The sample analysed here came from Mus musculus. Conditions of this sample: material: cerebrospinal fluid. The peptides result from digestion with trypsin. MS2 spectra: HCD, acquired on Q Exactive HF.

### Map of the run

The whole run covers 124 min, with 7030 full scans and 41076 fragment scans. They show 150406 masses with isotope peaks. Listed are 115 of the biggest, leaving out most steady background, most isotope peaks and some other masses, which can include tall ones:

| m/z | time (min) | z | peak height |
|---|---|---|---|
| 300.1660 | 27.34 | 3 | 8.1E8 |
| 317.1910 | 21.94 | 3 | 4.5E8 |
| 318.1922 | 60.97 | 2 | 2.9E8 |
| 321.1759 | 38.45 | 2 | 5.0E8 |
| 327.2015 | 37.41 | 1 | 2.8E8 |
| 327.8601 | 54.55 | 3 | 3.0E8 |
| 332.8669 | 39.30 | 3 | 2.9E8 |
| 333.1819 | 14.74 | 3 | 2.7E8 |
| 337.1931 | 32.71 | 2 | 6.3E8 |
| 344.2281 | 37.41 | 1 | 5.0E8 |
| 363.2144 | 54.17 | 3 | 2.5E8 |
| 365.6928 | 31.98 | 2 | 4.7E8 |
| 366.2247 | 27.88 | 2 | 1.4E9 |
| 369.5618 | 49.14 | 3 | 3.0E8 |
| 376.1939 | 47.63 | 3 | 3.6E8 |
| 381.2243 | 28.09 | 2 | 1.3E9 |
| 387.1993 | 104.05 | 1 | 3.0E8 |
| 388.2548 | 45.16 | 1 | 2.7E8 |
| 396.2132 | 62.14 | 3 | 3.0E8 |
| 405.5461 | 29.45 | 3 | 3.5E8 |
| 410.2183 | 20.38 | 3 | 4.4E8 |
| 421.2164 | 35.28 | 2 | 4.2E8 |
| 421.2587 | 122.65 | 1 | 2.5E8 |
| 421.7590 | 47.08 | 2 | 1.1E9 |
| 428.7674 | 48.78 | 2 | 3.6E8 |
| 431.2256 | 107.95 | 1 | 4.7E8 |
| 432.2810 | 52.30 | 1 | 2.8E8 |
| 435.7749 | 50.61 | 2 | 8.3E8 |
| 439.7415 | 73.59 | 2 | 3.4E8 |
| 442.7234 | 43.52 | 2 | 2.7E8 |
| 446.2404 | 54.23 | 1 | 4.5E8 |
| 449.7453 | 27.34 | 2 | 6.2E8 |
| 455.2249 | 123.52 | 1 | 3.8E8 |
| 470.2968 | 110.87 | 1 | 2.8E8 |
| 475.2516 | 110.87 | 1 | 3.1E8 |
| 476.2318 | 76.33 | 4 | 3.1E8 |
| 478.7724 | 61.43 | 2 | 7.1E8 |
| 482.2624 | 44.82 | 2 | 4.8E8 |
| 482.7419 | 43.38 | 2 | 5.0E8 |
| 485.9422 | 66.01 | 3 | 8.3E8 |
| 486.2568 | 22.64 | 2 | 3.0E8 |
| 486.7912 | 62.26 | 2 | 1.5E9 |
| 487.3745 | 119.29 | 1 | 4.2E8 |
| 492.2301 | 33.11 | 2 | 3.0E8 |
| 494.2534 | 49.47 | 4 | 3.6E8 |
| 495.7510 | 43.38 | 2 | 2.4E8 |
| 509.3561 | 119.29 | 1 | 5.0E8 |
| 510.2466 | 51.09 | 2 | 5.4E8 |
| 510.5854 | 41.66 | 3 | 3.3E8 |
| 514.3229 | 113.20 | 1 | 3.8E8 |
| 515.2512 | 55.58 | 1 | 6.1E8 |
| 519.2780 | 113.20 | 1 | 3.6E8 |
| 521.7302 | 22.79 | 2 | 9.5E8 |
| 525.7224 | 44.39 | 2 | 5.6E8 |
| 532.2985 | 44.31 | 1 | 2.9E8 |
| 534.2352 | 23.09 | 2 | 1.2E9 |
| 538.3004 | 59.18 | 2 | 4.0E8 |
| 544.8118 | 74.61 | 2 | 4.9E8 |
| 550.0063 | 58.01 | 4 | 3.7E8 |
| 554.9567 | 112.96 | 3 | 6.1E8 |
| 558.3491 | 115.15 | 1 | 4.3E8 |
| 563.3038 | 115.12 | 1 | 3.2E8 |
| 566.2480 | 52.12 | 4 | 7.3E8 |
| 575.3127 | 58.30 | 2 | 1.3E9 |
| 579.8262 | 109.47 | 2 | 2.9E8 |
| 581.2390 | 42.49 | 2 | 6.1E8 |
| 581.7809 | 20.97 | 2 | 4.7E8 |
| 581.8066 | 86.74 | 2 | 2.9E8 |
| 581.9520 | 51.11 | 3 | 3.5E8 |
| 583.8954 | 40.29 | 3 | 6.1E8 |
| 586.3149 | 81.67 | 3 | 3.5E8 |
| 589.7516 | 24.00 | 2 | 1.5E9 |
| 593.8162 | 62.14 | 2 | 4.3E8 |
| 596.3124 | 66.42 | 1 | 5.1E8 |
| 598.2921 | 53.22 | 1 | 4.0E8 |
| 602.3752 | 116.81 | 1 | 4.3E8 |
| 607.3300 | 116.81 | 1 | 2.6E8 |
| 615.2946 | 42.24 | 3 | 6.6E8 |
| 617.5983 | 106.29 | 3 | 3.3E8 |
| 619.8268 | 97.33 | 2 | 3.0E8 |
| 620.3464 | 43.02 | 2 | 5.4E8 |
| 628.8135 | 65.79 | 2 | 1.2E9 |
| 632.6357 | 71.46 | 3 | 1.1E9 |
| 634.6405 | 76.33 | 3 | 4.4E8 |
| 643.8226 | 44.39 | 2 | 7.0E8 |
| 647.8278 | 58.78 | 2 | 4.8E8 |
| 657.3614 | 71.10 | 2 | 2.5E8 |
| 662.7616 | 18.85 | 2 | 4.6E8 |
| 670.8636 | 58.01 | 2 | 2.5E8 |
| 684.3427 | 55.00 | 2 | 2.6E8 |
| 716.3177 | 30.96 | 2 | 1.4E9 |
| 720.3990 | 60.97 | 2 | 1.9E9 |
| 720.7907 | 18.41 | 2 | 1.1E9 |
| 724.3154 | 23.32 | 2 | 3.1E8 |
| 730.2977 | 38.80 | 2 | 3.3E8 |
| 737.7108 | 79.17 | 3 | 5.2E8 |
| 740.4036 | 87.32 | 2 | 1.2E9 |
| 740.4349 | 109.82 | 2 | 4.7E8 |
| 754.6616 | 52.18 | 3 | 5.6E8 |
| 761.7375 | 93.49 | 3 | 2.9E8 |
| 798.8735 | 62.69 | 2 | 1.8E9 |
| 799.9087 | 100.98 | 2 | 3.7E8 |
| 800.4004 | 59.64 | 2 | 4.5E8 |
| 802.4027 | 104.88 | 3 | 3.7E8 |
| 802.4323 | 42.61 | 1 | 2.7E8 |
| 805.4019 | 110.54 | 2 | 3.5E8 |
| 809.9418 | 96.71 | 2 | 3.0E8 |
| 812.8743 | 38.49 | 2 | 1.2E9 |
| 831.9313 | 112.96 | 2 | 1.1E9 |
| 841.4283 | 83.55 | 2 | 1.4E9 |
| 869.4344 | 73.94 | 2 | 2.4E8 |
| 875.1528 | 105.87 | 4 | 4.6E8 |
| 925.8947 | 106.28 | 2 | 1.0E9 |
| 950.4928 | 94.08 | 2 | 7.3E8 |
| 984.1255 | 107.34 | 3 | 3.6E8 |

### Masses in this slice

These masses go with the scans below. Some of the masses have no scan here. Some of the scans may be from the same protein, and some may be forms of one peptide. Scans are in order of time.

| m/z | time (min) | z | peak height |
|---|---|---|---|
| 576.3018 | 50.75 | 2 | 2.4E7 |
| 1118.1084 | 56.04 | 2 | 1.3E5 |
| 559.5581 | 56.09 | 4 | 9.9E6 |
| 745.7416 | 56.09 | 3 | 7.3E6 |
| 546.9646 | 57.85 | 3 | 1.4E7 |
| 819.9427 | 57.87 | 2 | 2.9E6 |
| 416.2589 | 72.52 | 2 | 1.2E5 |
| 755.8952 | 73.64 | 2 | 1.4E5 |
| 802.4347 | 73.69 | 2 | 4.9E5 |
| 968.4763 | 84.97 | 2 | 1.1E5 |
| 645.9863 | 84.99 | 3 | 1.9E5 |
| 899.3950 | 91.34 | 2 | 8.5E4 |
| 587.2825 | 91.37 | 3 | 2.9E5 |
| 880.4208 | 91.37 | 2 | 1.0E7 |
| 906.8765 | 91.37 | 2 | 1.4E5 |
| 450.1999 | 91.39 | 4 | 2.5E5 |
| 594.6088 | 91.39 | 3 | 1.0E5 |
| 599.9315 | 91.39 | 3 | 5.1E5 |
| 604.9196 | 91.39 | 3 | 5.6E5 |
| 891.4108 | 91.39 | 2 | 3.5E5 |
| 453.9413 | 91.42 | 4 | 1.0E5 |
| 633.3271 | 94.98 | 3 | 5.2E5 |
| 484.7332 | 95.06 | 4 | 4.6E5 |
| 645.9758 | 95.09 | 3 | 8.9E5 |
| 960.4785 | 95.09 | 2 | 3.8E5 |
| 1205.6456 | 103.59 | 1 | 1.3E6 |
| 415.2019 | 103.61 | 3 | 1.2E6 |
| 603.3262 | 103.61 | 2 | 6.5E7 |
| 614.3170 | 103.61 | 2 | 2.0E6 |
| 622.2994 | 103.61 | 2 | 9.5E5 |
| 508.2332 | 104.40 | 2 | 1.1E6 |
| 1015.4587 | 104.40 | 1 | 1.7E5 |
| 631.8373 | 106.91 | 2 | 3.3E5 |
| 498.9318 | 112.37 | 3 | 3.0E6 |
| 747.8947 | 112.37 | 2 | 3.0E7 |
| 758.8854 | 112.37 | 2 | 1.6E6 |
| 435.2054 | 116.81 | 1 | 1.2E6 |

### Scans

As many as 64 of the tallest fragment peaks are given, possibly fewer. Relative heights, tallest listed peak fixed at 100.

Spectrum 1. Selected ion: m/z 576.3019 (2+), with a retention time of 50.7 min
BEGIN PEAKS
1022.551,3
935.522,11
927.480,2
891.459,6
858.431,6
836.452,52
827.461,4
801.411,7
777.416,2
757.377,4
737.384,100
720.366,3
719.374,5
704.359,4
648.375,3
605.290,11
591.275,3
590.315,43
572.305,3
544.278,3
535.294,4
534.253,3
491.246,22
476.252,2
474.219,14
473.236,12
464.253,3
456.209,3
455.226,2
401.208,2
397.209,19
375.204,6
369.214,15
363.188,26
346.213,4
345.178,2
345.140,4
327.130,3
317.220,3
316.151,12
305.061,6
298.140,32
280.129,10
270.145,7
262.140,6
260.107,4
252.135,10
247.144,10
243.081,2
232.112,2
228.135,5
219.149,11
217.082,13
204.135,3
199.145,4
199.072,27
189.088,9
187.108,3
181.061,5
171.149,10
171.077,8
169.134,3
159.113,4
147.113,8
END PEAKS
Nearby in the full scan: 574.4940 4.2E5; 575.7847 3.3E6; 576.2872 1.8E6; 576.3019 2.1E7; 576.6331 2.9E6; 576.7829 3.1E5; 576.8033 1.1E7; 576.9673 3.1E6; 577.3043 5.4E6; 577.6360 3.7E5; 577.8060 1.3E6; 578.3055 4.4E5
Sequences that fit:
1. ESVVFVQTDK	99%
Protein: Murinoglobulin-1 (Mug1, P28665) (or a close relative)
Fragment matches:
- 147.113: y1
- 159.113: int. SV-CO
- 171.149: int. VV-CO
- 187.108: int. SV
- 189.088: a2
- 199.072: b2-H2O
- 199.145: int. VV
- 217.082: b2
- 219.149: int. VF-CO
- 228.135: int. VQ
- 247.144: int. VF
- 262.140: y2
- 298.140: b3-H2O
- 316.151: b3
- 327.130: int. QTD-H2O
- 345.140: int. QTD
- 345.178: y3-H2O
- 346.213: int. VVF
- 363.188: y3
- 375.204: int. FVQ
- 397.209: b4-H2O
- 473.236: y4-H2O
- 474.219: y4-NH3
- 476.252: int. FVQT
- 491.246: y4
- 544.278: b5-H2O
- 572.305: y5-H2O
- 590.315: y5
- 719.374: y6-H2O
- 737.384: y6
- 836.452: y7
- 935.522: y8
- 1022.551: y9

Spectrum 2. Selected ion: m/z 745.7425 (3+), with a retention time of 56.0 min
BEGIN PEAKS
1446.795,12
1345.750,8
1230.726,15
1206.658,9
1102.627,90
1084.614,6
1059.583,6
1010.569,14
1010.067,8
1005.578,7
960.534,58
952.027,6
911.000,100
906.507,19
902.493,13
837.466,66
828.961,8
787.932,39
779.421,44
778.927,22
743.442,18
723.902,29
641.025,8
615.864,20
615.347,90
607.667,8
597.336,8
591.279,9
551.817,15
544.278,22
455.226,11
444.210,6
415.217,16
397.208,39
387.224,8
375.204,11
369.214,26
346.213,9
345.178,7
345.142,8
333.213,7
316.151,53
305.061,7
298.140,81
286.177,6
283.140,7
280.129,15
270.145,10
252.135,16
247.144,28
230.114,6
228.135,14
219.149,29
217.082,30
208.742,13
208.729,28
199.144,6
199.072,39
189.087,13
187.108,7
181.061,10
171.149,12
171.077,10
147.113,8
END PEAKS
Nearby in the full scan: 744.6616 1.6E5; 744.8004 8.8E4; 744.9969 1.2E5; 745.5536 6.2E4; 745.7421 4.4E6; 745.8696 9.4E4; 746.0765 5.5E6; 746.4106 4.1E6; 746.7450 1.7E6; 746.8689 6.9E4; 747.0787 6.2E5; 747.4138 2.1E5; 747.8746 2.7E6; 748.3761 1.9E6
Compared with scan 1, this peptide measures about 1083.62 Da heavier. Shared peaks include that scan's b2, b3 and y1. Shifted by that mass: that scan's y2 to 1345.750 (y12 here), y3 to 1446.795 (y13 here).
Sequences that fit:
1. ESVVFVQTDKPVYKPGQSVK	99%
Protein: Murinoglobulin-1 (Mug1, P28665) (or a close relative)
Fragment matches:
- 147.113: y1
- 171.149: int. VV-CO
- 187.108: int. SV
- 189.087: a2
- 199.072: b2-H2O
- 199.144: int. VV
- 217.082: b2
- 219.149: int. VF-CO
- 228.135: int. VQ
- 230.114: int. QT
- 247.144: int. VF
- 283.140: int. PGQ
- 286.177: int. SVV
- 298.140: b3-H2O
- 316.151: b3
- 333.213: y3
- 345.142: int. QTD
- 345.178: int. TDK
- 346.213: int. VVF
- 375.204: int. FVQ
- 387.224: a4
- 397.208: b4-H2O
- 415.217: b4
- 444.210: int. VQTD
- 544.278: b5-H2O
- 551.817: y10 2+
- 597.336: y6-H2O
- 615.347: y6
- 615.864: y11 2+
- 723.902: y13 2+
- 743.442: y7
- 778.927: y14-H2O 2+
- 779.421: y14-NH3 2+
- 787.932: y14 2+
- 837.466: y15 2+
- 902.493: y16-NH3 2+
- 906.507: y8
- 911.000: y16 2+
- 952.027: y17-NH3 2+
- 960.534: y17 2+
- 1005.578: y9
- 1010.067: y18 2+
- 1010.569: y18 2+ isotope
- 1084.614: y10-H2O
- 1102.627: y10
- 1230.726: y11
- 1345.750: y12
- 1446.795: y13

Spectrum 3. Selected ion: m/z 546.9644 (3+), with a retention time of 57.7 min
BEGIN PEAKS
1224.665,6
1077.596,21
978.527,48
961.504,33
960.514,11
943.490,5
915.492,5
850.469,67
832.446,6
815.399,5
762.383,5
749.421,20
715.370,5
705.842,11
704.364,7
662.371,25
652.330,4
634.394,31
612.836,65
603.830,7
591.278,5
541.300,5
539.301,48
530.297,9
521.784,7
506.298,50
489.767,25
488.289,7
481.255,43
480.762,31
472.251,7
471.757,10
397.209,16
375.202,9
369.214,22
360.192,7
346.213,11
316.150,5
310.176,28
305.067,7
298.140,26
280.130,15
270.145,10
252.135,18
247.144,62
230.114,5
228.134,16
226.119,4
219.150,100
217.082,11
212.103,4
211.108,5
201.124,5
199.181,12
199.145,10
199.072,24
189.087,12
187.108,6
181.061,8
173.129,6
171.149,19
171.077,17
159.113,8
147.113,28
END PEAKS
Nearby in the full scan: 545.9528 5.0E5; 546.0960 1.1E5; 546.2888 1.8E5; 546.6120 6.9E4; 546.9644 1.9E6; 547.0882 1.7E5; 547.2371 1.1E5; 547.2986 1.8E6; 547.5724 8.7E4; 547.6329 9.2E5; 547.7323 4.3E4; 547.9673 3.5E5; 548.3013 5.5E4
Compared with scan 1, this peptide measures about 487.28 Da heavier. Shared peaks include that scan's b2, b3 and y1. Shifted by that mass: that scan's y2 to 749.421 (y6 here), y3 to 850.469 (y7 here), y4 to 978.527 (y8 here), y5 to 1077.596 (y9 here), y6 to 1224.665 (y10 here).
Sequences that fit:
1. ESVVFVQTDKPVYK	99%
Protein: Murinoglobulin-1 (Mug1, P28665) (or a close relative)
Fragment matches:
- 147.113: y1
- 159.113: int. SV-CO
- 171.149: int. VV-CO
- 187.108: int. SV
- 189.087: a2
- 199.072: b2-H2O
- 199.145: int. VV
- 212.103: int. QT-H2O
- 217.082: b2
- 219.150: int. VF-CO
- 228.134: int. VQ
- 230.114: int. QT
- 247.144: int. VF
- 298.140: b3-H2O
- 310.176: y2
- 316.150: b3
- 346.213: int. VVF
- 360.192: int. PVY
- 375.202: int. FVQ
- 397.209: b4-H2O
- 480.762: y8-H2O 2+
- 481.255: y8-NH3 2+
- 488.289: y4-H2O
- 489.767: y8 2+
- 506.298: y4
- 530.297: y9-H2O 2+
- 539.301: y9 2+
- 603.830: y10-H2O 2+
- 612.836: y10 2+
- 634.394: y5
- 662.371: y11 2+
- 749.421: y6
- 850.469: y7
- 960.514: y8-H2O
- 961.504: y8-NH3
- 978.527: y8
- 1077.596: y9
- 1224.665: y10

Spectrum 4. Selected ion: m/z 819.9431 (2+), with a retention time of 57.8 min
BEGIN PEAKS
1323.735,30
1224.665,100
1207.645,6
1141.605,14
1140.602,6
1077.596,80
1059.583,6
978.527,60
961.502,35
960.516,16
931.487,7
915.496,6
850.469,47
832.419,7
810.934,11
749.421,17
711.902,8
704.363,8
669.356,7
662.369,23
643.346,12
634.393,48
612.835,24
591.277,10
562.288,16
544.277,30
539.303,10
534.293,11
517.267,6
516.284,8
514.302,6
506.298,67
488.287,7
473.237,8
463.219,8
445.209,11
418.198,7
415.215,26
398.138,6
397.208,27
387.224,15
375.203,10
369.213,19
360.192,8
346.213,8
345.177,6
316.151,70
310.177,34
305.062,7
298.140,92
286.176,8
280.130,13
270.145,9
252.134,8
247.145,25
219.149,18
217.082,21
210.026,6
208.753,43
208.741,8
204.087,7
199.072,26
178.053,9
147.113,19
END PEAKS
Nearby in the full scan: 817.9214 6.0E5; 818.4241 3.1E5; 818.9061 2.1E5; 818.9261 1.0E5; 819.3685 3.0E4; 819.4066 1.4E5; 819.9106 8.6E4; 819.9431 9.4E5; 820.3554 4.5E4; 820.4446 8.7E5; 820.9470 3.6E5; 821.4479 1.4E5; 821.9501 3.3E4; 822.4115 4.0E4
Same neutral mass as scan 3, in a different charge state and at about the same time. Recurring here: scan 3's y6, y7, y8, y9, y9 2+, y10, y10 2+ and y11 2+.
Sequences that fit:
1. ESVVFVQTDKPVYK	99%
Protein: Murinoglobulin-1 (Mug1, P28665) (or a close relative)
Fragment matches:
- 147.113: y1
- 199.072: b2-H2O
- 217.082: b2
- 219.149: int. VF-CO
- 247.145: int. VF
- 286.176: int. SVV
- 298.140: b3-H2O
- 310.177: y2
- 316.151: b3
- 345.177: int. TDK
- 346.213: int. VVF
- 360.192: int. PVY
- 375.203: int. FVQ
- 387.224: a4
- 397.208: b4-H2O
- 415.215: b4
- 473.237: int. QTDK
- 488.287: y4-H2O
- 506.298: y4
- 534.293: a5
- 539.303: y9 2+
- 544.277: b5-H2O
- 562.288: b5
- 612.835: y10 2+
- 634.393: y5
- 643.346: b6-H2O
- 662.369: y11 2+
- 711.902: y12 2+
- 749.421: y6
- 810.934: parent-H2O 2+
- 850.469: y7
- 960.516: y8-H2O
- 961.502: y8-NH3
- 978.527: y8
- 1059.583: y9-H2O
- 1077.596: y9
- 1207.645: y10-NH3
- 1224.665: y10
- 1323.735: y11

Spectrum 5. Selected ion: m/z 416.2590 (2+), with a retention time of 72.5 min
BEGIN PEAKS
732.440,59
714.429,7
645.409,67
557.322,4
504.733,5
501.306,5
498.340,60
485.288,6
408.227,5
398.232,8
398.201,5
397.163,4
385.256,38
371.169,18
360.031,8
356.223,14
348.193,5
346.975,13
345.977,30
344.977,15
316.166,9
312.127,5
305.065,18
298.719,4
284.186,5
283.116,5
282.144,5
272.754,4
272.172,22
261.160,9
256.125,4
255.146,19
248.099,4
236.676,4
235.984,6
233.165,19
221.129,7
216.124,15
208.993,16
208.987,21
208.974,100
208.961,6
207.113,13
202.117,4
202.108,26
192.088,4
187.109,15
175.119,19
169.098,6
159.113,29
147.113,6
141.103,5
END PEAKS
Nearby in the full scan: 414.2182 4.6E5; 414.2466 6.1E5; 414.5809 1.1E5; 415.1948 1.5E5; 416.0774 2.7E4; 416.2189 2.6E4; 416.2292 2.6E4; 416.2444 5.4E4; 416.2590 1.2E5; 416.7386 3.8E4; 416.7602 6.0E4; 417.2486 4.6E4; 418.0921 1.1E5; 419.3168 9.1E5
Sequences that fit:
1. VSFIIPR	99%
Protein: Murinoglobulin-1 (Mug1, P28665)
Fragment matches:
- 159.113: a2
- 169.098: b2-H2O
- 175.119: y1
- 187.109: b2
- 233.165: int. FI-CO
- 255.146: y2-NH3
- 261.160: int. FI
- 272.172: y2
- 316.166: b3-H2O
- 348.193: int. SFI
- 385.256: y3
- 498.340: y4
- 645.409: y5
- 714.429: y6-H2O
- 732.440: y6

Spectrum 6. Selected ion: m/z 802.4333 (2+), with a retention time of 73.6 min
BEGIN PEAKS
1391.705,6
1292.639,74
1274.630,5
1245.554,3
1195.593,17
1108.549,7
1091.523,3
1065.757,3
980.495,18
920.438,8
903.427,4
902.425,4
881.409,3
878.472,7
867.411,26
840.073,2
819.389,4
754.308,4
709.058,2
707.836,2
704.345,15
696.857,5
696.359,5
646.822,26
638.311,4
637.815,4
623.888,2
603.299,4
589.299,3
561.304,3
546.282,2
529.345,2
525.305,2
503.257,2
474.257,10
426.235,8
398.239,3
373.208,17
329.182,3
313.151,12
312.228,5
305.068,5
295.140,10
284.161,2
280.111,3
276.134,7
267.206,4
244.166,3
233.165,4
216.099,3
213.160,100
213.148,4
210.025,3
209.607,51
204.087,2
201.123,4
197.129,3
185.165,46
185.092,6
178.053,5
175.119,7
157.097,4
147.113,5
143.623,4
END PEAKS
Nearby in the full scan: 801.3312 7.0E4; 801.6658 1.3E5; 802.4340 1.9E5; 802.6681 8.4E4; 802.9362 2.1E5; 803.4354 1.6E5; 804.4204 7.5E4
Sequences that fit:
1. VLVPSQLYTETPEK	99%
Protein: Murinoglobulin-1 (Mug1, P28665) (or a close relative)
Fragment matches:
- 147.113: y1
- 157.097: int. PS-CO
- 185.092: int. PS
- 185.165: a2
- 197.129: int. VP
- 213.160: b2
- 216.099: int. SQ
- 284.161: int. VPS
- 295.140: int. PSQ-H2O
- 312.228: b3
- 313.151: int. PSQ
- 329.182: int. SQL
- 373.208: y3
- 426.235: int. PSQL
- 474.257: y4
- 589.299: int. PSQLY
- 603.299: y5
- 637.815: y11-H2O 2+
- 638.311: y11-NH3 2+
- 646.822: y11 2+
- 696.359: y12 2+
- 696.857: y12 2+ isotope
- 704.345: y6
- 867.411: y7
- 980.495: y8
- 1091.523: y9-NH3
- 1108.549: y9
- 1195.593: y10
- 1274.630: y11-H2O
- 1292.639: y11
- 1391.705: y12

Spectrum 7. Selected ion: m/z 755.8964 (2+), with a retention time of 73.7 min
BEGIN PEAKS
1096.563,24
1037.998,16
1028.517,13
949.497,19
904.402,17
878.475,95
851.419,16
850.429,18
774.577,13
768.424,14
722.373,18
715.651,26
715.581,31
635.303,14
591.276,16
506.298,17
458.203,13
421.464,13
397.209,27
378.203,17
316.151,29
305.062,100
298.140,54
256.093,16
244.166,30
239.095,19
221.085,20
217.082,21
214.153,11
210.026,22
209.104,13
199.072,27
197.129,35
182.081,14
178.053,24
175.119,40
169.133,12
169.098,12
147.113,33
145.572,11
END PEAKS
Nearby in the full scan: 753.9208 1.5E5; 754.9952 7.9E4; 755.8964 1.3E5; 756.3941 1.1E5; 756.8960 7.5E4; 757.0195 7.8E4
Compared with scan 3, this peptide measures about 128.09 Da lighter. The peaks in common include scan 3's b2 and b3. Shifted by that mass: that scan's y2 to 182.081 (y1 here), y4 to 378.203 (y3 here), y5 to 506.298 (y4 here), y7 to 722.373 (y6 here), y8 to 850.429 (y7 here).
Sequences that fit:
1. ESVVFVQTDKPVY	99%
Protein: Murinoglobulin-1 (Mug1, P28665) (or a close relative)
Fragment matches:
- 182.081: y1
- 199.072: b2-H2O
- 217.082: b2
- 298.140: b3-H2O
- 316.151: b3
- 378.203: y3
- 397.209: b4-H2O
- 506.298: y4
- 722.373: y6
- 850.429: y7
- 949.497: y8
- 1096.563: y9

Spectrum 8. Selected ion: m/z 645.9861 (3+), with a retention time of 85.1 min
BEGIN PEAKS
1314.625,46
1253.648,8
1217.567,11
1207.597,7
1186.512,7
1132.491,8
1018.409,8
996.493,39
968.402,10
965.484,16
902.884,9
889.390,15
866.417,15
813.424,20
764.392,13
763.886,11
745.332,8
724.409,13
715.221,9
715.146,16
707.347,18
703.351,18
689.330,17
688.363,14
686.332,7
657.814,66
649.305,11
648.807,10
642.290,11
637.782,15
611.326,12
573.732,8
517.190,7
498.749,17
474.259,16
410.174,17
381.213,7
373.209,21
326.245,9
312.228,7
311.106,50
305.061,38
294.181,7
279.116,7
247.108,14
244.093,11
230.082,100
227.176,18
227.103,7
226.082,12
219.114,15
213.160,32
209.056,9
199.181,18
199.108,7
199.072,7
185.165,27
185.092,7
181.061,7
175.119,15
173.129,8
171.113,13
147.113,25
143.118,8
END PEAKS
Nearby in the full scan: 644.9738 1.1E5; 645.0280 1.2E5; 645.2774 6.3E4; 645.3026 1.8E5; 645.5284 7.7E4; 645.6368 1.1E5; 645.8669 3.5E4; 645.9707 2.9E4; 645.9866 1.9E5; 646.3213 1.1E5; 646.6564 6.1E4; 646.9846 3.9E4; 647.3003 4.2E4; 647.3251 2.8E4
Relative to scan 6, the neutral mass is about 332.08 Da heavier. The peaks in common include scan 6's y1, y3 and y4.
Sequences that fit:
1. YM[Oxidation]VLVPSQLYTETPEK, carrying a sodium ion in place of a proton (+21.982 Da) at an undetermined site	90%
Protein: Murinoglobulin-1 (Mug1, P28665) (or a close relative)
Fragment matches:
- 147.113: y1
- 247.108: b2-CH4SO
- 311.106: b2
- 312.228: int. VLV
- 373.209: y3
- 410.174: b3
- 474.259: y4
- 517.190: int. YTE[Cation:Na]T
- 648.807: y11-H2O 2+
- 649.305: y11-NH3 2+
- 657.814: y11 2+
- 707.347: y12 2+
- 763.886: y13 2+
- 764.392: y13 2+ isotope
- 813.424: y14 2+
- 889.390: y7
- 1217.567: y10
- 1314.625: y11

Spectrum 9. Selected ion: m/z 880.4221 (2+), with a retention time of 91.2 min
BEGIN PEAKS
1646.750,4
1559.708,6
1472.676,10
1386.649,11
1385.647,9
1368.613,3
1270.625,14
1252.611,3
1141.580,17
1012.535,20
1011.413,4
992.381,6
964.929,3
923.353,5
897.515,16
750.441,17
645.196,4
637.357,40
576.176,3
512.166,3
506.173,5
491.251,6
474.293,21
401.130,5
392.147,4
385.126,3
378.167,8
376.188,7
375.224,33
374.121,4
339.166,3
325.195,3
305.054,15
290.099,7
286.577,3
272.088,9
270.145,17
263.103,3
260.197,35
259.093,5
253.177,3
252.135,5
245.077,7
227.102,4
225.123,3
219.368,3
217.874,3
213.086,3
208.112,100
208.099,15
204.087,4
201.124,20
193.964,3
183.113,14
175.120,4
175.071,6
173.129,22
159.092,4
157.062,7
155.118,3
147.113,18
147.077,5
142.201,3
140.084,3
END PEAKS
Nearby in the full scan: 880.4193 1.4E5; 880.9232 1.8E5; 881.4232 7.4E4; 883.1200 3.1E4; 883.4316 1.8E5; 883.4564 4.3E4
Sequences that fit:
1. LSSSDEEDFLYVDIK	99%
Protein: Murinoglobulin-1 (Mug1, P28665)
Fragment matches:
- 147.077: int. SS-CO
- 147.113: y1
- 157.062: int. SS-H2O
- 173.129: a2
- 175.071: int. SS
- 183.113: b2-H2O
- 201.124: b2
- 245.077: int. DE
- 259.093: int. EE
- 260.197: y2
- 263.103: int. DF
- 270.145: b3-H2O
- 272.088: int. SSD-H2O
- 290.099: int. SSD
- 374.121: int. DEE
- 375.224: y3
- 376.188: int. DFL
- 378.167: int. YVD
- 392.147: int. EDF
- 474.293: y4
- 491.251: int. LYVD
- 637.357: y5
- 750.441: y6
- 897.515: y7
- 992.381: b9-H2O
- 1012.535: y8
- 1141.580: y9
- 1252.611: y10-H2O
- 1270.625: y10
- 1368.613: y11-NH3
- 1385.647: y11
- 1386.649: y11 isotope
- 1472.676: y12
- 1559.708: y13
- 1646.750: y14

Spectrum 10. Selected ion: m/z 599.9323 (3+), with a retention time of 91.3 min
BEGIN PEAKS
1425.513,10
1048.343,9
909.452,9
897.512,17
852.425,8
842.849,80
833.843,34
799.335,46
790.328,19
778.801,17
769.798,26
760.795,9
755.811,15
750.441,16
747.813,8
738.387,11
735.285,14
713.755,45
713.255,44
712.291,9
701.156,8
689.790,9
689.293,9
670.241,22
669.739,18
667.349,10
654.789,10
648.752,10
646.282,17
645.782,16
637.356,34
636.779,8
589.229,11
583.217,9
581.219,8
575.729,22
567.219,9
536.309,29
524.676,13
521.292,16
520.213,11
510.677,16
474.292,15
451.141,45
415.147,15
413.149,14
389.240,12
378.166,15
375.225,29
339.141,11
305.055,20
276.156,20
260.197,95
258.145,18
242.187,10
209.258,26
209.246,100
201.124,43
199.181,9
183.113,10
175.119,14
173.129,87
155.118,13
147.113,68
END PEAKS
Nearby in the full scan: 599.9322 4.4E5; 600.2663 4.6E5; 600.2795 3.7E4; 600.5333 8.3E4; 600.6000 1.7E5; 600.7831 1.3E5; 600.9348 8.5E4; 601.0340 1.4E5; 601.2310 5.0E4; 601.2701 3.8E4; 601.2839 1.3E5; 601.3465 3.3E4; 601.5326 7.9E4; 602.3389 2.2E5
Relative to scan 9, the neutral mass is about 37.95 Da heavier. Recurring here: scan 9's b2, y1, y2, y3, y4, y5, y6 and y7.
Sequences that fit:
1. LSSSDEEDFLYVDIK + a calcium ion in place of two protons (+37.947 Da) (site open)	90%
Protein: Murinoglobulin-1 (Mug1, P28665)
Fragment matches:
- 147.113: y1
- 173.129: a2
- 183.113: b2-H2O
- 201.124: b2
- 242.187: y2-H2O
- 260.197: y2
- 375.225: y3
- 378.166: int. YVD
- 474.292: y4
- 637.356: y5
- 645.782: y10-H2O 2+
- 646.282: y10-H2O 2+ isotope
- 654.789: y10 2+
- 750.441: y6
- 755.811: y12 2+
- 790.328: y13-H2O 2+
- 799.335: y13 2+
- 833.843: y14-H2O 2+
- 842.849: y14 2+
- 897.512: y7
- 1048.343: b9

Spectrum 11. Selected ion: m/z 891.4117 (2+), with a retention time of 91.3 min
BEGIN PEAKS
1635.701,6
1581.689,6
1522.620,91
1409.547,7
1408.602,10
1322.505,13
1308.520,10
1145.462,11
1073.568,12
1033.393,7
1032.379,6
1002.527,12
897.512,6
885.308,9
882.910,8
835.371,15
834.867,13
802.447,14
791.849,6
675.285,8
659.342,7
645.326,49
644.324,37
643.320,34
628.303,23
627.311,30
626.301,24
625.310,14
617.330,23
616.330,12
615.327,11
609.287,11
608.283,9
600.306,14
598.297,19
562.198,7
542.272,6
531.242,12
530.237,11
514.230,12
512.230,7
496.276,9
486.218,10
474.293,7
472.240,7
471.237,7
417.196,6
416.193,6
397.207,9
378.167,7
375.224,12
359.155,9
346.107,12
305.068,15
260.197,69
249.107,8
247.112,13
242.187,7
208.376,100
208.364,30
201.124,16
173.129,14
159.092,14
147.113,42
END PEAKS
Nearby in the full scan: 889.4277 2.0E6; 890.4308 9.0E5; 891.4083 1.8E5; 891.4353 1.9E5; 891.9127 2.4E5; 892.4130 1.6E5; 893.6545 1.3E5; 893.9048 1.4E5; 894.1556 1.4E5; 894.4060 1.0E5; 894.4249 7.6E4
Against scan 9, this peptide measures about 21.98 Da heavier. Recurring here: scan 9's b2, y1, y2, y3, y4 and y7. Moved by the same mass: that scan's y13 to 1581.689.
Sequences that fit:
1. LSSSDEEDFLYVDIK + a sodium ion in place of a proton (+21.982 Da) (site open)	90%
Protein: Murinoglobulin-1 (Mug1, P28665)
Fragment matches:
- 147.113: y1
- 173.129: a2
- 201.124: b2
- 242.187: y2-H2O
- 260.197: y2
- 375.224: y3
- 378.167: int. YVD
- 474.293: y4
- 834.867: y14 2+
- 835.371: y14 2+ isotope
- 885.308: b8
- 897.512: y7
- 1032.379: b9
- 1145.462: b10
- 1308.520: b11
- 1522.620: b13
- 1581.689: y13
- 1635.701: b14

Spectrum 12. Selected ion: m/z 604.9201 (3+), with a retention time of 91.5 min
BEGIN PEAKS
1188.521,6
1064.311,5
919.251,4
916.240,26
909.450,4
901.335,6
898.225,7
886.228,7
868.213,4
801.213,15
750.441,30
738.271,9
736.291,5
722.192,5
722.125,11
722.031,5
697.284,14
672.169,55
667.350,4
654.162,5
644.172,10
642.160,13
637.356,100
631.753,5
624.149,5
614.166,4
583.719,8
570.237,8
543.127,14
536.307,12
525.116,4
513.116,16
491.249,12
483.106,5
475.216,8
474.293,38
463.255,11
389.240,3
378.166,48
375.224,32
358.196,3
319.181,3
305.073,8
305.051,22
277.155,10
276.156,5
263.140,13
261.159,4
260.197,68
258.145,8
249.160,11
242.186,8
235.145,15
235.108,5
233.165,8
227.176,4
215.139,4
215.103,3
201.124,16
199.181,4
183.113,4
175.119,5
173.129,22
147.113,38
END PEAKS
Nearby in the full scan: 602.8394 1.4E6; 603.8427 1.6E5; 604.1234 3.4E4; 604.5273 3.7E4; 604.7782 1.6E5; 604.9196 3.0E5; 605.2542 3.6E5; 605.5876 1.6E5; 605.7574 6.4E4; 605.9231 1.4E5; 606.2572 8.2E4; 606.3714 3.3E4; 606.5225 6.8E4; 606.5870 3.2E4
Relative to scan 9, the neutral mass is about 52.91 Da heavier. Shared peaks include scan 9's b2, y1, y2, y3, y4, y5 and y6.
Sequences that fit:
1. LSSSDEEDFLYVDIK plus an iron(III) ion in place of three protons (+52.911 Da), site not determined	90%
Protein: Murinoglobulin-1 (Mug1, P28665)
Fragment matches:
- 147.113: y1
- 173.129: a2
- 183.113: b2-H2O
- 201.124: b2
- 215.103: int. VD
- 233.165: int. FL-CO
- 235.145: int. YV-CO
- 242.186: y2-H2O
- 249.160: int. LY-CO
- 260.197: y2
- 261.159: int. FL
- 263.140: int. YV
- 277.155: int. LY
- 319.181: y5 2+
- 358.196: y3-NH3
- 375.224: y3
- 378.166: int. YVD
- 474.293: y4
- 491.249: int. LYVD
- 525.116: b5-H2O
- 543.127: b5
- 637.356: y5
- 644.172: a6
- 654.162: b6-H2O
- 672.169: b6
- 750.441: y6
- 801.213: b7
- 898.225: b8-H2O
- 916.240: b8

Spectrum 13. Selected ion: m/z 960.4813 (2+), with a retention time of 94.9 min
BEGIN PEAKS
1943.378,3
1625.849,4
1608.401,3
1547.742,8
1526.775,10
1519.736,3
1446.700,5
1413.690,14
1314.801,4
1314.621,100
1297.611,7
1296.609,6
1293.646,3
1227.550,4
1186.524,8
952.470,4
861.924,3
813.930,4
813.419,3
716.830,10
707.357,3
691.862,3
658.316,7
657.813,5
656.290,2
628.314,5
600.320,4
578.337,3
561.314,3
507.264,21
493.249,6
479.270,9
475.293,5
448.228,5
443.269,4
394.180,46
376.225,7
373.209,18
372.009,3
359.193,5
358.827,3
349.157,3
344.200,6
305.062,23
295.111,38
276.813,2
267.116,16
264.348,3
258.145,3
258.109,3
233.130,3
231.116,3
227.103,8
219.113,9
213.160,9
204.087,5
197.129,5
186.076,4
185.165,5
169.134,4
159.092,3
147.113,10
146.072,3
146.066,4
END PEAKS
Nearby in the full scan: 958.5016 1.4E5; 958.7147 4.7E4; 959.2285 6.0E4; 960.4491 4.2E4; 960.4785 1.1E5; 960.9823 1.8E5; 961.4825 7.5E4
Sequences that fit:
1. YMVLVPSQLYTETPEK with a sodium ion in place of a proton (+21.982 Da); the site is not settled	40%
Protein: Murinoglobulin-1 (Mug1, P28665) (or a close relative), if the peptide is right
Fragment matches:
- 147.113: y1
- 169.134: int. VP-CO
- 185.165: int. VL-CO
- 197.129: int. VP
- 213.160: int. VL
- 227.103: int. PE
- 231.116: int. MV
- 258.145: y2-H2O
- 267.116: a2
- 295.111: b2
- 344.200: int. MVL
- 373.209: y3
- 394.180: b3
- 443.269: int. MVLV
- 479.270: a4
- 507.264: b4
- 657.813: y11 2+
- 658.316: y11 2+ isotope
- 813.419: y14 2+
- 1296.609: y11-H2O
- 1297.611: y11-H2O isotope
- 1314.621: y11
- 1413.690: y12
- 1446.700: b12
- 1526.775: y13
- 1547.742: b13
- 1625.849: y14

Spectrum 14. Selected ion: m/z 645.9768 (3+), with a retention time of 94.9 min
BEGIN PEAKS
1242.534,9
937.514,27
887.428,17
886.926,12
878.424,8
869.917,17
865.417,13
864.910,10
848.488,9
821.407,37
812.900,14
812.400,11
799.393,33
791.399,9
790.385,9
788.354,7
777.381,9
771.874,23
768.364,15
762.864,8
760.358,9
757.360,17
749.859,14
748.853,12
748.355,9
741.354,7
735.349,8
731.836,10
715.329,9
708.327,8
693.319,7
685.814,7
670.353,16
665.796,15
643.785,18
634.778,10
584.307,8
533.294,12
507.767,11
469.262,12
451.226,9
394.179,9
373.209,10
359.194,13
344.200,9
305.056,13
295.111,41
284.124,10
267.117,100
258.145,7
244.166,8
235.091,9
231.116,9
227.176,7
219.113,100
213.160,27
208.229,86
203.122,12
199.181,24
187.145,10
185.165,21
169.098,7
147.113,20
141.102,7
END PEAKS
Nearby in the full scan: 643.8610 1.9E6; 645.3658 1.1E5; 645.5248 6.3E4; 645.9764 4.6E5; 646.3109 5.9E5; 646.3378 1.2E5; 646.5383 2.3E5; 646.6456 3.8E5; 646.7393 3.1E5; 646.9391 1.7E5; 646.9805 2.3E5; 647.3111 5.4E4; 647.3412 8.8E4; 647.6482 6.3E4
Sequences that fit:
1. YMVLVPSQLYTETPEK + a calcium ion in place of two protons (+37.947 Da) (site open)	40%
Protein: Murinoglobulin-1 (Mug1, P28665) (or a close relative), if the peptide is right
Fragment matches:
- 147.113: y1
- 258.145: y2-H2O
- 267.117: a2
- 295.111: b2
- 344.200: int. MVL
- 373.209: y3
- 394.179: b3
- 665.796: y11 2+
- 715.329: y12 2+
- 762.864: y13-H2O 2+
- 771.874: y13 2+
- 812.400: y14-H2O 2+
- 812.900: y14-NH3 2+
- 821.407: y14 2+
- 886.926: y15 2+
- 887.428: y15 2+ isotope

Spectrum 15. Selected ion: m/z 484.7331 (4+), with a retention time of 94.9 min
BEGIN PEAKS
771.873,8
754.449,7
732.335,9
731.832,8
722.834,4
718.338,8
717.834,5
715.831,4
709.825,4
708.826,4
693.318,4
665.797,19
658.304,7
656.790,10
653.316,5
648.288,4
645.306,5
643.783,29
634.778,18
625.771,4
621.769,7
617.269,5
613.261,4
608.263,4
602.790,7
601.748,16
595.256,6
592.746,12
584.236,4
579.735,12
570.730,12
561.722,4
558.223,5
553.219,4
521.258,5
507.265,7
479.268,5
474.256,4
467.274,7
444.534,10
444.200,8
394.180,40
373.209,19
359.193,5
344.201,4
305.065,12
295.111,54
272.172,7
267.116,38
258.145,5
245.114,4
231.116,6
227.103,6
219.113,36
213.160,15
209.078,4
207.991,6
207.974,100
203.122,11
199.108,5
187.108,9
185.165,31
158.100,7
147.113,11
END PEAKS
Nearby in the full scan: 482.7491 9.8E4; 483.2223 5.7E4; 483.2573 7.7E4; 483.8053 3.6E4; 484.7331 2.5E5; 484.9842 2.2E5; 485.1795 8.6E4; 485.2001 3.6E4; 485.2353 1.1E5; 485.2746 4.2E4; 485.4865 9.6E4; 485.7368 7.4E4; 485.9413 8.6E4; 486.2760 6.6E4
Against scan 6, this peptide measures about 332.05 Da heavier. Recurring here: that scan's y1, y3 and y4.
Sequences that fit:
1. YMVLVPSQLYTETPEK with a calcium ion in place of two protons (+37.947 Da); the site is not settled	90%
Protein: Murinoglobulin-1 (Mug1, P28665) (or a close relative)
Fragment matches:
- 147.113: y1
- 187.108: y3 2+
- 258.145: y2-H2O
- 267.116: a2
- 295.111: b2
- 344.201: int. MVL
- 373.209: y3
- 394.180: b3
- 474.256: y4
- 479.268: a4
- 507.265: b4
- 608.263: y10-H2O 2+
- 617.269: y10 2+
- 656.790: y11-H2O 2+
- 665.797: y11 2+
- 771.873: y13 2+

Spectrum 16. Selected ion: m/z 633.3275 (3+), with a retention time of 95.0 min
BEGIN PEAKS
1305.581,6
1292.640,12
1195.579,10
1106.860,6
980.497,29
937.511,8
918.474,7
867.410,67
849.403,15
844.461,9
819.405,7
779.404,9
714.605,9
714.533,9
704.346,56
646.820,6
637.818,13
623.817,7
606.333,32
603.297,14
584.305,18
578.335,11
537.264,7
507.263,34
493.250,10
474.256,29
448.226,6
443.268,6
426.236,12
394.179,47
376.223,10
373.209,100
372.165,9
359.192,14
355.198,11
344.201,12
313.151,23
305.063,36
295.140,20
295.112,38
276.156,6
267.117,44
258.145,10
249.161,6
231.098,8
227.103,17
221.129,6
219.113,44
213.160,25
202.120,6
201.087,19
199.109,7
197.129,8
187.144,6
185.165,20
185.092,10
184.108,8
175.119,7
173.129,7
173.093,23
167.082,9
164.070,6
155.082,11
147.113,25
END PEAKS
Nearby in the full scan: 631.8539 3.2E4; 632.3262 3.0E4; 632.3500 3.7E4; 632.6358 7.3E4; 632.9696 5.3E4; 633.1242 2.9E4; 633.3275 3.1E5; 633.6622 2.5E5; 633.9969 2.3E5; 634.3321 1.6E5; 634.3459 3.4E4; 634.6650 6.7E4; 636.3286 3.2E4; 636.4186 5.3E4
Against scan 15, the neutral mass is about 37.94 Da lighter. The peaks in common include that scan's b2, b3, b4, y1, y3 and y4. Shifted by that mass, divided by the ion's charge: that scan's y11 2+ to 646.820.
Sequences that fit:
1. YMVLVPSQLYTETPEK	99%
Protein: Murinoglobulin-1 (Mug1, P28665) (or a close relative)
Fragment matches:
- 147.113: y1
- 167.082: int. PS-H2O
- 185.092: int. PS
- 185.165: int. VL-CO
- 197.129: int. VP
- 199.109: int. TP
- 213.160: int. VL
- 227.103: int. PE
- 231.098: int. TE
- 258.145: y2-H2O
- 267.117: a2
- 276.156: y2
- 295.112: b2
- 295.140: int. PSQ-H2O
- 313.151: int. PSQ
- 344.201: int. MVL
- 355.198: y3-H2O
- 373.209: y3
- 394.179: b3
- 426.236: int. PSQL
- 443.268: int. MVLV
- 474.256: y4
- 507.263: b4
- 578.335: a5
- 603.297: y5
- 606.333: b5
- 637.818: y11-H2O 2+
- 646.820: y11 2+
- 704.346: y6
- 849.403: y7-H2O
- 867.410: y7
- 918.474: b8
- 980.497: y8
- 1195.579: y10
- 1292.640: y11

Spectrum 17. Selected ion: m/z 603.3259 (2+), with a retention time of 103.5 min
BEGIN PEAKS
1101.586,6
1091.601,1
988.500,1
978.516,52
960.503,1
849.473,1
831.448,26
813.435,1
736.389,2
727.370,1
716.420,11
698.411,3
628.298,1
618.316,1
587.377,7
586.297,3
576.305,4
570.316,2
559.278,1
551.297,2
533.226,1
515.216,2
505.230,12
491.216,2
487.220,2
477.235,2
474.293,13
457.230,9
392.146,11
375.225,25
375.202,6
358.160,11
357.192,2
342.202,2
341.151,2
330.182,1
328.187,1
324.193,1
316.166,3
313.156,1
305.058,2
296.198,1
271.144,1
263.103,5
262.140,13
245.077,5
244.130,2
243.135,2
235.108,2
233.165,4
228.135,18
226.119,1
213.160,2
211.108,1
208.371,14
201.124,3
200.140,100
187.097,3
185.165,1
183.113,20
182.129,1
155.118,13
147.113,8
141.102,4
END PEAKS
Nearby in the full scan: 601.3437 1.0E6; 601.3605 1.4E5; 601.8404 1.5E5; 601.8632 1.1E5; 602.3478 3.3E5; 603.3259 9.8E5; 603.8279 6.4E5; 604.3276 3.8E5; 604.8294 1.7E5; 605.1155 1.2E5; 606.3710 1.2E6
Sequences that fit:
1. NLFDELVLDK	99%
Protein: Murinoglobulin-1 (Mug1, P28665)
Fragment matches:
- 147.113: y1
- 185.165: int. LV-CO
- 200.140: a2
- 211.108: b2-NH3
- 213.160: int. LV
- 228.135: b2
- 235.108: int. FD-CO
- 243.135: int. EL
- 244.130: y2-H2O
- 245.077: int. DE
- 262.140: y2
- 263.103: int. FD
- 324.193: int. ELV-H2O
- 328.187: int. VLD
- 342.202: int. ELV
- 357.192: b3-H2O
- 358.160: int. DEL
- 375.202: b3
- 375.225: y3
- 392.146: int. FDE
- 457.230: int. DELV
- 474.293: y4
- 505.230: int. LFDE
- 587.377: y5
- 698.411: y6-H2O
- 716.420: y6
- 813.435: y7-H2O
- 831.448: y7
- 960.503: y8-H2O
- 978.516: y8
- 1091.601: y9

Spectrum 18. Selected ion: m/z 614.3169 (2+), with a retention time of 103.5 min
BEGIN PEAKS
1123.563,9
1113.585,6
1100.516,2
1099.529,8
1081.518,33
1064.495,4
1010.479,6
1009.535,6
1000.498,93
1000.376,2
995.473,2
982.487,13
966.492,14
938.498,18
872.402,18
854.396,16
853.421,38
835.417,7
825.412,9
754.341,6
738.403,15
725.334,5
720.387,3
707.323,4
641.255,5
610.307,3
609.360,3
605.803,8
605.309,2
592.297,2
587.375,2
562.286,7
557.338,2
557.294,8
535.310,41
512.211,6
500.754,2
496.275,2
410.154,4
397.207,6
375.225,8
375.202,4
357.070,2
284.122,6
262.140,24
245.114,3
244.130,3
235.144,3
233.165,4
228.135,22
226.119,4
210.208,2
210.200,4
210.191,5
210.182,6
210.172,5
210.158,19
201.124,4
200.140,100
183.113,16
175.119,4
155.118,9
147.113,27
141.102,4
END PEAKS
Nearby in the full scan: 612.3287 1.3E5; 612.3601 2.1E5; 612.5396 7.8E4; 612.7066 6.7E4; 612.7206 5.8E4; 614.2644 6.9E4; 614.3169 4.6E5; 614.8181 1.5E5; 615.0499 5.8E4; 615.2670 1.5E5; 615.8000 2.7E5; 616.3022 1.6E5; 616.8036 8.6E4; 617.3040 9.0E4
Against scan 17, this peptide measures about 21.98 Da heavier. Recurring here: scan 17's b2, b3, y1, y2, y3 and y5. Moved by the same mass: scan 17's y8 to 1000.498, y9 to 1113.585.
Sequences that fit:
1. NLFDELVLDK, carrying a sodium ion in place of a proton (+21.982 Da) at an undetermined site	90%
Protein: Murinoglobulin-1 (Mug1, P28665)
Fragment matches:
- 147.113: y1
- 200.140: a2
- 228.135: b2
- 244.130: y2-H2O
- 245.114: y2-NH3
- 262.140: y2
- 375.202: b3
- 375.225: y3
- 500.754: y8 2+
- 512.211: b4
- 557.294: y9 2+
- 587.375: y5
- 605.309: parent-H2O 2+
- 605.803: parent-NH3 2+
- 641.255: b5
- 754.341: b6
- 835.417: y7-H2O
- 938.498: a8
- 966.492: b8
- 982.487: y8-H2O
- 1000.498: y8
- 1064.495: b9-NH3
- 1081.518: b9
- 1113.585: y9

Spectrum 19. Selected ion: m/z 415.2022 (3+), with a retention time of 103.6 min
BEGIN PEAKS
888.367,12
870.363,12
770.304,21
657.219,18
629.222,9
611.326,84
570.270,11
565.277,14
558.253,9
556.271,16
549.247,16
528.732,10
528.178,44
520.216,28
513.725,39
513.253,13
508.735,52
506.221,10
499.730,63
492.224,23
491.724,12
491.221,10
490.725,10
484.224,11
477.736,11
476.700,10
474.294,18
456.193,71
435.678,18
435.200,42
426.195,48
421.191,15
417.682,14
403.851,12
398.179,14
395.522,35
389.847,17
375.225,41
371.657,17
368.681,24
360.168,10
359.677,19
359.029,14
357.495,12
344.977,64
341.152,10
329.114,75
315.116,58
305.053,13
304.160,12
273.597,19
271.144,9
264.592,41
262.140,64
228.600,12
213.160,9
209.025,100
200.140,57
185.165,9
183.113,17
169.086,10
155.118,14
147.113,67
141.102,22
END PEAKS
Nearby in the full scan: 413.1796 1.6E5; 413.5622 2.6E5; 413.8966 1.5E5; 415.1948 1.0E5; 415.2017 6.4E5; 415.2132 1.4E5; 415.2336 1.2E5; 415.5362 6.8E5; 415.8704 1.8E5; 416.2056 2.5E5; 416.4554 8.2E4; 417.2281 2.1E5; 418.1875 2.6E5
Against scan 17, this peptide measures about 37.95 Da heavier. Shared peaks include that scan's y1, y2, y3 and y4.
Sequences that fit:
1. NLFDELVLDK, carrying a calcium ion in place of two protons (+37.947 Da) at an undetermined site	90%
Protein: Murinoglobulin-1 (Mug1, P28665)
Fragment matches:
- 147.113: y1
- 200.140: a2
- 262.140: y2
- 375.225: y3
- 426.195: y7-H2O 2+
- 435.200: y7 2+
- 474.294: y4
- 499.730: y8-H2O 2+
- 508.735: y8 2+
- 528.178: b4
- 556.271: y9-H2O 2+
- 565.277: y9 2+
- 629.222: a5
- 657.219: b5
- 770.304: b6

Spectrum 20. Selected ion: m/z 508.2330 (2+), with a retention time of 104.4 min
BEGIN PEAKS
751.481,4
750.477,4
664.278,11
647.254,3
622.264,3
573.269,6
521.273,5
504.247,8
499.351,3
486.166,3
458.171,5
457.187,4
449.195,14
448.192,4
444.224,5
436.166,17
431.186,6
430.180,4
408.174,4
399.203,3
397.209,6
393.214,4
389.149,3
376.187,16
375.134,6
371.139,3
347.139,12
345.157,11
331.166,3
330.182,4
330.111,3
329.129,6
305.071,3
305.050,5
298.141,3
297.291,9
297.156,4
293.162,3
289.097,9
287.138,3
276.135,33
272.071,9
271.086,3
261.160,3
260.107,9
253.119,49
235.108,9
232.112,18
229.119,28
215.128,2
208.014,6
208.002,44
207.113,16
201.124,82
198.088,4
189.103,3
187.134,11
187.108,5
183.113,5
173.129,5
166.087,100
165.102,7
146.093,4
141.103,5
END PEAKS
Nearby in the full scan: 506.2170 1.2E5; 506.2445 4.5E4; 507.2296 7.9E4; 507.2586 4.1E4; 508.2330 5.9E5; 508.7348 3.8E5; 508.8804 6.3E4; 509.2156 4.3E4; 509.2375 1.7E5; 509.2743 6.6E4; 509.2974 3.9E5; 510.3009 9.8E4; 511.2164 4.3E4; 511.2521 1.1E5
Sequences that fit:
1. DLFQC[Carbamidomethyl]VSF	99%
Protein: Murinoglobulin-1 (Mug1, P28665) (or a close relative)
Fragment matches:
- 166.087: y1
- 187.108: int. VS
- 201.124: a2
- 229.119: b2
- 232.112: int. C[Carbamidomethyl]V-CO
- 235.108: y2-H2O
- 253.119: y2
- 260.107: int. C[Carbamidomethyl]V
- 261.160: int. LF
- 276.135: int. FQ
- 289.097: int. QC[Carbamidomethyl]
- 329.129: int. C[Carbamidomethyl]VS-H2O
- 347.139: int. C[Carbamidomethyl]VS
- 376.187: b3
- 436.166: int. FQC[Carbamidomethyl]
- 504.247: b4
- 622.264: y5-H2O
- 647.254: b5-NH3
- 664.278: b5

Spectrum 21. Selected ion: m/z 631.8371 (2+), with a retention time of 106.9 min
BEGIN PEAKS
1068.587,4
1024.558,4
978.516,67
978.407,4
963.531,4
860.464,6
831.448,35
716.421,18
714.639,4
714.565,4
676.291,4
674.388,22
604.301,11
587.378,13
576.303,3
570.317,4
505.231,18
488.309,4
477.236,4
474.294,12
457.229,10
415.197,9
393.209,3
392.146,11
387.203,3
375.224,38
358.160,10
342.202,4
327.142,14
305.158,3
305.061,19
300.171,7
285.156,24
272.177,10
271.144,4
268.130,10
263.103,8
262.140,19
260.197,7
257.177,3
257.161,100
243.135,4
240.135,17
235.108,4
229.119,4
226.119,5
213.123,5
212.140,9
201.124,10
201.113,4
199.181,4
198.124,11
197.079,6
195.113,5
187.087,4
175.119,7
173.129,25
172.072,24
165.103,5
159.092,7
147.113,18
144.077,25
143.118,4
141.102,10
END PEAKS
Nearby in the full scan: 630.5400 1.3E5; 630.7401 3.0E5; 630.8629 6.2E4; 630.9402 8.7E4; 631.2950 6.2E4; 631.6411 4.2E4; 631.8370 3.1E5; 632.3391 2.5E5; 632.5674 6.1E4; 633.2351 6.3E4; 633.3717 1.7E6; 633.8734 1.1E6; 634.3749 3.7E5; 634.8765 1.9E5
Against scan 17, the neutral mass is about 57.02 Da heavier. The peaks in common include scan 17's y1, y2, y3, y4, y5, y6, y7 and y8. Moved by the same mass: scan 17's b2 to 285.156.
Sequences that fit:
1. [Carbamidomethyl]-NLFDELVLDK	85%
Protein: Murinoglobulin-1 (Mug1, P28665)
Fragment matches:
- 144.077: a1
- 147.113: y1
- 172.072: b1
- 201.124: int. LD-CO
- 229.119: int. LD
- 235.108: int. FD-CO
- 243.135: int. EL
- 257.161: a2
- 262.140: y2
- 263.103: int. FD
- 268.130: b2-NH3
- 285.156: b2
- 342.202: int. ELV
- 358.160: int. DEL
- 375.224: y3
- 392.146: int. FDE
- 415.197: b3-NH3
- 457.229: int. DELV
- 474.294: y4
- 505.231: int. LFDE
- 587.378: y5
- 676.291: b5
- 716.421: y6
- 831.448: y7
- 978.516: y8

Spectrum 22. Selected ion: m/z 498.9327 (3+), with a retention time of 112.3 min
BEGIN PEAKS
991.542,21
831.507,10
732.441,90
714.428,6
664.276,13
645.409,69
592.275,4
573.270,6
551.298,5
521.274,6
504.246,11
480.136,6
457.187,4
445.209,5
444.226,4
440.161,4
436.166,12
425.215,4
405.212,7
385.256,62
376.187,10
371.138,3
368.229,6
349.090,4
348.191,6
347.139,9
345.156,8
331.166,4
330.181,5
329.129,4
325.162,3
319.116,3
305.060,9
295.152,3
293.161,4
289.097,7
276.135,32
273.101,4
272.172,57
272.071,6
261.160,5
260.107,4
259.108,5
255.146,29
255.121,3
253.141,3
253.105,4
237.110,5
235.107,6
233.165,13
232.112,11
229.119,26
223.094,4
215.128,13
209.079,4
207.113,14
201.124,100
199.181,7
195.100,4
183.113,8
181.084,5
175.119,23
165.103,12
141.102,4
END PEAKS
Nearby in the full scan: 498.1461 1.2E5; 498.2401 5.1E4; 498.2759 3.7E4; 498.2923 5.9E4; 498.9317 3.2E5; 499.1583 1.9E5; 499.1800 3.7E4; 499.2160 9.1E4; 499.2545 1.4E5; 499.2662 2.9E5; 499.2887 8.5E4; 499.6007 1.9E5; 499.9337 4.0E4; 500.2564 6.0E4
Compared with scan 20, this peptide measures about 479.32 Da heavier. Shared peaks include that scan's b2, b3, b4 and b5. Shifted by that mass: that scan's y1 to 645.409 (y5 here), y2 to 732.441 (y6 here).
Sequences that fit:
1. DLFQC[Carbamidomethyl]VSFIIPR	99%
Protein: Murinoglobulin-1 (Mug1, P28665)
Fragment matches:
- 175.119: y1
- 201.124: a2
- 207.113: int. SF-CO
- 229.119: b2
- 232.112: int. C[Carbamidomethyl]V-CO
- 233.165: int. LF-CO
- 235.107: int. SF
- 255.146: y2-NH3
- 260.107: int. C[Carbamidomethyl]V
- 261.160: int. LF
- 272.172: y2
- 276.135: int. FQ
- 289.097: int. QC[Carbamidomethyl]
- 329.129: int. C[Carbamidomethyl]VS-H2O
- 347.139: int. C[Carbamidomethyl]VS
- 348.191: a3
- 368.229: y3-NH3
- 376.187: b3
- 385.256: y3
- 436.166: int. FQC[Carbamidomethyl]
- 504.246: b4
- 551.298: y9-H2O 2+
- 645.409: y5
- 664.276: b5
- 714.428: y6-H2O
- 732.441: y6
- 831.507: y7
- 991.542: y8

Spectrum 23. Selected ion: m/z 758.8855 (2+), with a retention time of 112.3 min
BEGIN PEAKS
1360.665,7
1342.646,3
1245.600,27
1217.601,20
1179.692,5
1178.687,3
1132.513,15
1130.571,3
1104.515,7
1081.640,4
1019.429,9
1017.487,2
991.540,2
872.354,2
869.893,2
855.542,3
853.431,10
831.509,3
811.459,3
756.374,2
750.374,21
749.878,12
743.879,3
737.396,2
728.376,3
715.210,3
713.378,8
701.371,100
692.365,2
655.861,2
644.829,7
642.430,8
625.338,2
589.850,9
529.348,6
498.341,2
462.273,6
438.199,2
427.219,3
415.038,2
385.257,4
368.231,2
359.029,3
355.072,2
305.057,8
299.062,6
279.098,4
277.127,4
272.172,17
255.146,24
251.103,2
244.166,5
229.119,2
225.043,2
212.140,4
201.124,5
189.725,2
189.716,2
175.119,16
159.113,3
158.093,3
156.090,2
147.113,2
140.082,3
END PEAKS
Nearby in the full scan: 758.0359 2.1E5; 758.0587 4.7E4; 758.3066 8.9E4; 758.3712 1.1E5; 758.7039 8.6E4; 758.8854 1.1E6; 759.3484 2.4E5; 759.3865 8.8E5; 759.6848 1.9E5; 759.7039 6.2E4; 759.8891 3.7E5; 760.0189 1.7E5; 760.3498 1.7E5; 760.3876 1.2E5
Sequences that fit: unassigned

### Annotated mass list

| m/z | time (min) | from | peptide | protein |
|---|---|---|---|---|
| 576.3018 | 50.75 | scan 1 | ESVVFVQTDK | Mug1 (or a close relative) |
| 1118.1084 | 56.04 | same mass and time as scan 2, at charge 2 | ESVVFVQTDKPVYKPGQSVK | Mug1 (or a close relative) |
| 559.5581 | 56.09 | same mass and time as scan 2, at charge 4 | ESVVFVQTDKPVYKPGQSVK | Mug1 (or a close relative) |
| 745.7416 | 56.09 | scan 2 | ESVVFVQTDKPVYKPGQSVK | Mug1 (or a close relative) |
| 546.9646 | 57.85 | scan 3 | ESVVFVQTDKPVYK | Mug1 (or a close relative) |
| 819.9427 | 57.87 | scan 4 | ESVVFVQTDKPVYK | Mug1 (or a close relative) |
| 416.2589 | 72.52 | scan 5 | VSFIIPR | Mug1 |
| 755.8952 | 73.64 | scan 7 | ESVVFVQTDKPVY | Mug1 (or a close relative) |
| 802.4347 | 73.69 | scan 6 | VLVPSQLYTETPEK | Mug1 (or a close relative) |
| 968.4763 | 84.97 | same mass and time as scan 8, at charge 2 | YM[Oxidation]VLVPSQLYTETPEK with a sodium ion in place of a proton (+21.982 Da) (unlocalised) | Mug1 (or a close relative) |
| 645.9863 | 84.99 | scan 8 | YM[Oxidation]VLVPSQLYTETPEK with a sodium ion in place of a proton (+21.982 Da); the site is not settled | Mug1 (or a close relative) |
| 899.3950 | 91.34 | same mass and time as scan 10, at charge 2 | LSSSDEEDFLYVDIK plus a calcium ion in place of two protons (+37.947 Da), site not determined | Mug1 |
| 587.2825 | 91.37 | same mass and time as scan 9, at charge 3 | LSSSDEEDFLYVDIK | Mug1 |
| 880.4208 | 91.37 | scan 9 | LSSSDEEDFLYVDIK | Mug1 |
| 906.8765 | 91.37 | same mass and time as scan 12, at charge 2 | LSSSDEEDFLYVDIK with an iron(III) ion in place of three protons (+52.911 Da) (unlocalised) | Mug1 |
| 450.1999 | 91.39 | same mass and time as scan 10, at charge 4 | LSSSDEEDFLYVDIK, carrying a calcium ion in place of two protons (+37.947 Da) at an undetermined site | Mug1 |
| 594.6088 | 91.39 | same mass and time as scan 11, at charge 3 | LSSSDEEDFLYVDIK + a sodium ion in place of a proton (+21.982 Da) (site open) | Mug1 |
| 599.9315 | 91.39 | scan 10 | LSSSDEEDFLYVDIK with a calcium ion in place of two protons (+37.947 Da) (unlocalised) | Mug1 |
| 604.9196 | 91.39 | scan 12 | LSSSDEEDFLYVDIK with an iron(III) ion in place of three protons (+52.911 Da) (unlocalised) | Mug1 |
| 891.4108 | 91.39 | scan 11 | LSSSDEEDFLYVDIK plus a sodium ion in place of a proton (+21.982 Da), site not determined | Mug1 |
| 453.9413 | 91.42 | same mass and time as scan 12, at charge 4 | LSSSDEEDFLYVDIK with an iron(III) ion in place of three protons (+52.911 Da); the site is not settled | Mug1 |
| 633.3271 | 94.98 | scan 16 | YMVLVPSQLYTETPEK | Mug1 (or a close relative) |
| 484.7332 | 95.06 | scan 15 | YMVLVPSQLYTETPEK with a calcium ion in place of two protons (+37.947 Da) (unlocalised) | Mug1 (or a close relative) |
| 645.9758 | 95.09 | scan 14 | YMVLVPSQLYTETPEK and a calcium ion in place of two protons (+37.947 Da), position not fixed by the fragments (only a guess) | Mug1 (or a close relative), if the peptide is right |
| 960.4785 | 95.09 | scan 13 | YMVLVPSQLYTETPEK with a sodium ion in place of a proton (+21.982 Da); the site is not settled (only a guess) | Mug1 (or a close relative), if the peptide is right |
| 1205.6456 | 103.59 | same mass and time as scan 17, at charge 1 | NLFDELVLDK | Mug1 |
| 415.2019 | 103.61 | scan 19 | NLFDELVLDK plus a calcium ion in place of two protons (+37.947 Da), site not determined | Mug1 |
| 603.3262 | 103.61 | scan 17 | NLFDELVLDK | Mug1 |
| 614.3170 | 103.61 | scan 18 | NLFDELVLDK with a sodium ion in place of a proton (+21.982 Da); the site is not settled | Mug1 |
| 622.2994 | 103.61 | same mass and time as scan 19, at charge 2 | NLFDELVLDK plus a calcium ion in place of two protons (+37.947 Da), site not determined | Mug1 |
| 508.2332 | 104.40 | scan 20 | DLFQC[Carbamidomethyl]VSF | Mug1 (or a close relative) |
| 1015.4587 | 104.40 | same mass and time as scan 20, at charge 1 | DLFQC[Carbamidomethyl]VSF | Mug1 (or a close relative) |
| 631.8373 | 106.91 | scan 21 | [Carbamidomethyl]-NLFDELVLDK | Mug1 |
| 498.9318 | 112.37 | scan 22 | DLFQC[Carbamidomethyl]VSFIIPR | Mug1 |
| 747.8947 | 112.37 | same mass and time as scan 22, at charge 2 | DLFQC[Carbamidomethyl]VSFIIPR | Mug1 |
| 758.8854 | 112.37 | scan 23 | unknown | - |
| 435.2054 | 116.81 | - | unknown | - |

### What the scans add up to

- Scans 1, 2, 3, 4, 5, 6, 7, 8, 9, 10, 11, 12, 15, 16, 17, 18, 19, 20, 21 and 22: 11 peptides of Murinoglobulin-1 (Mug1, P28665). These scans cover residues 31-46, 72-108 and 126-145 of its 1476 residues. 7 of the peptides could also come from a close relative. Scans 13 and 14 may belong here too.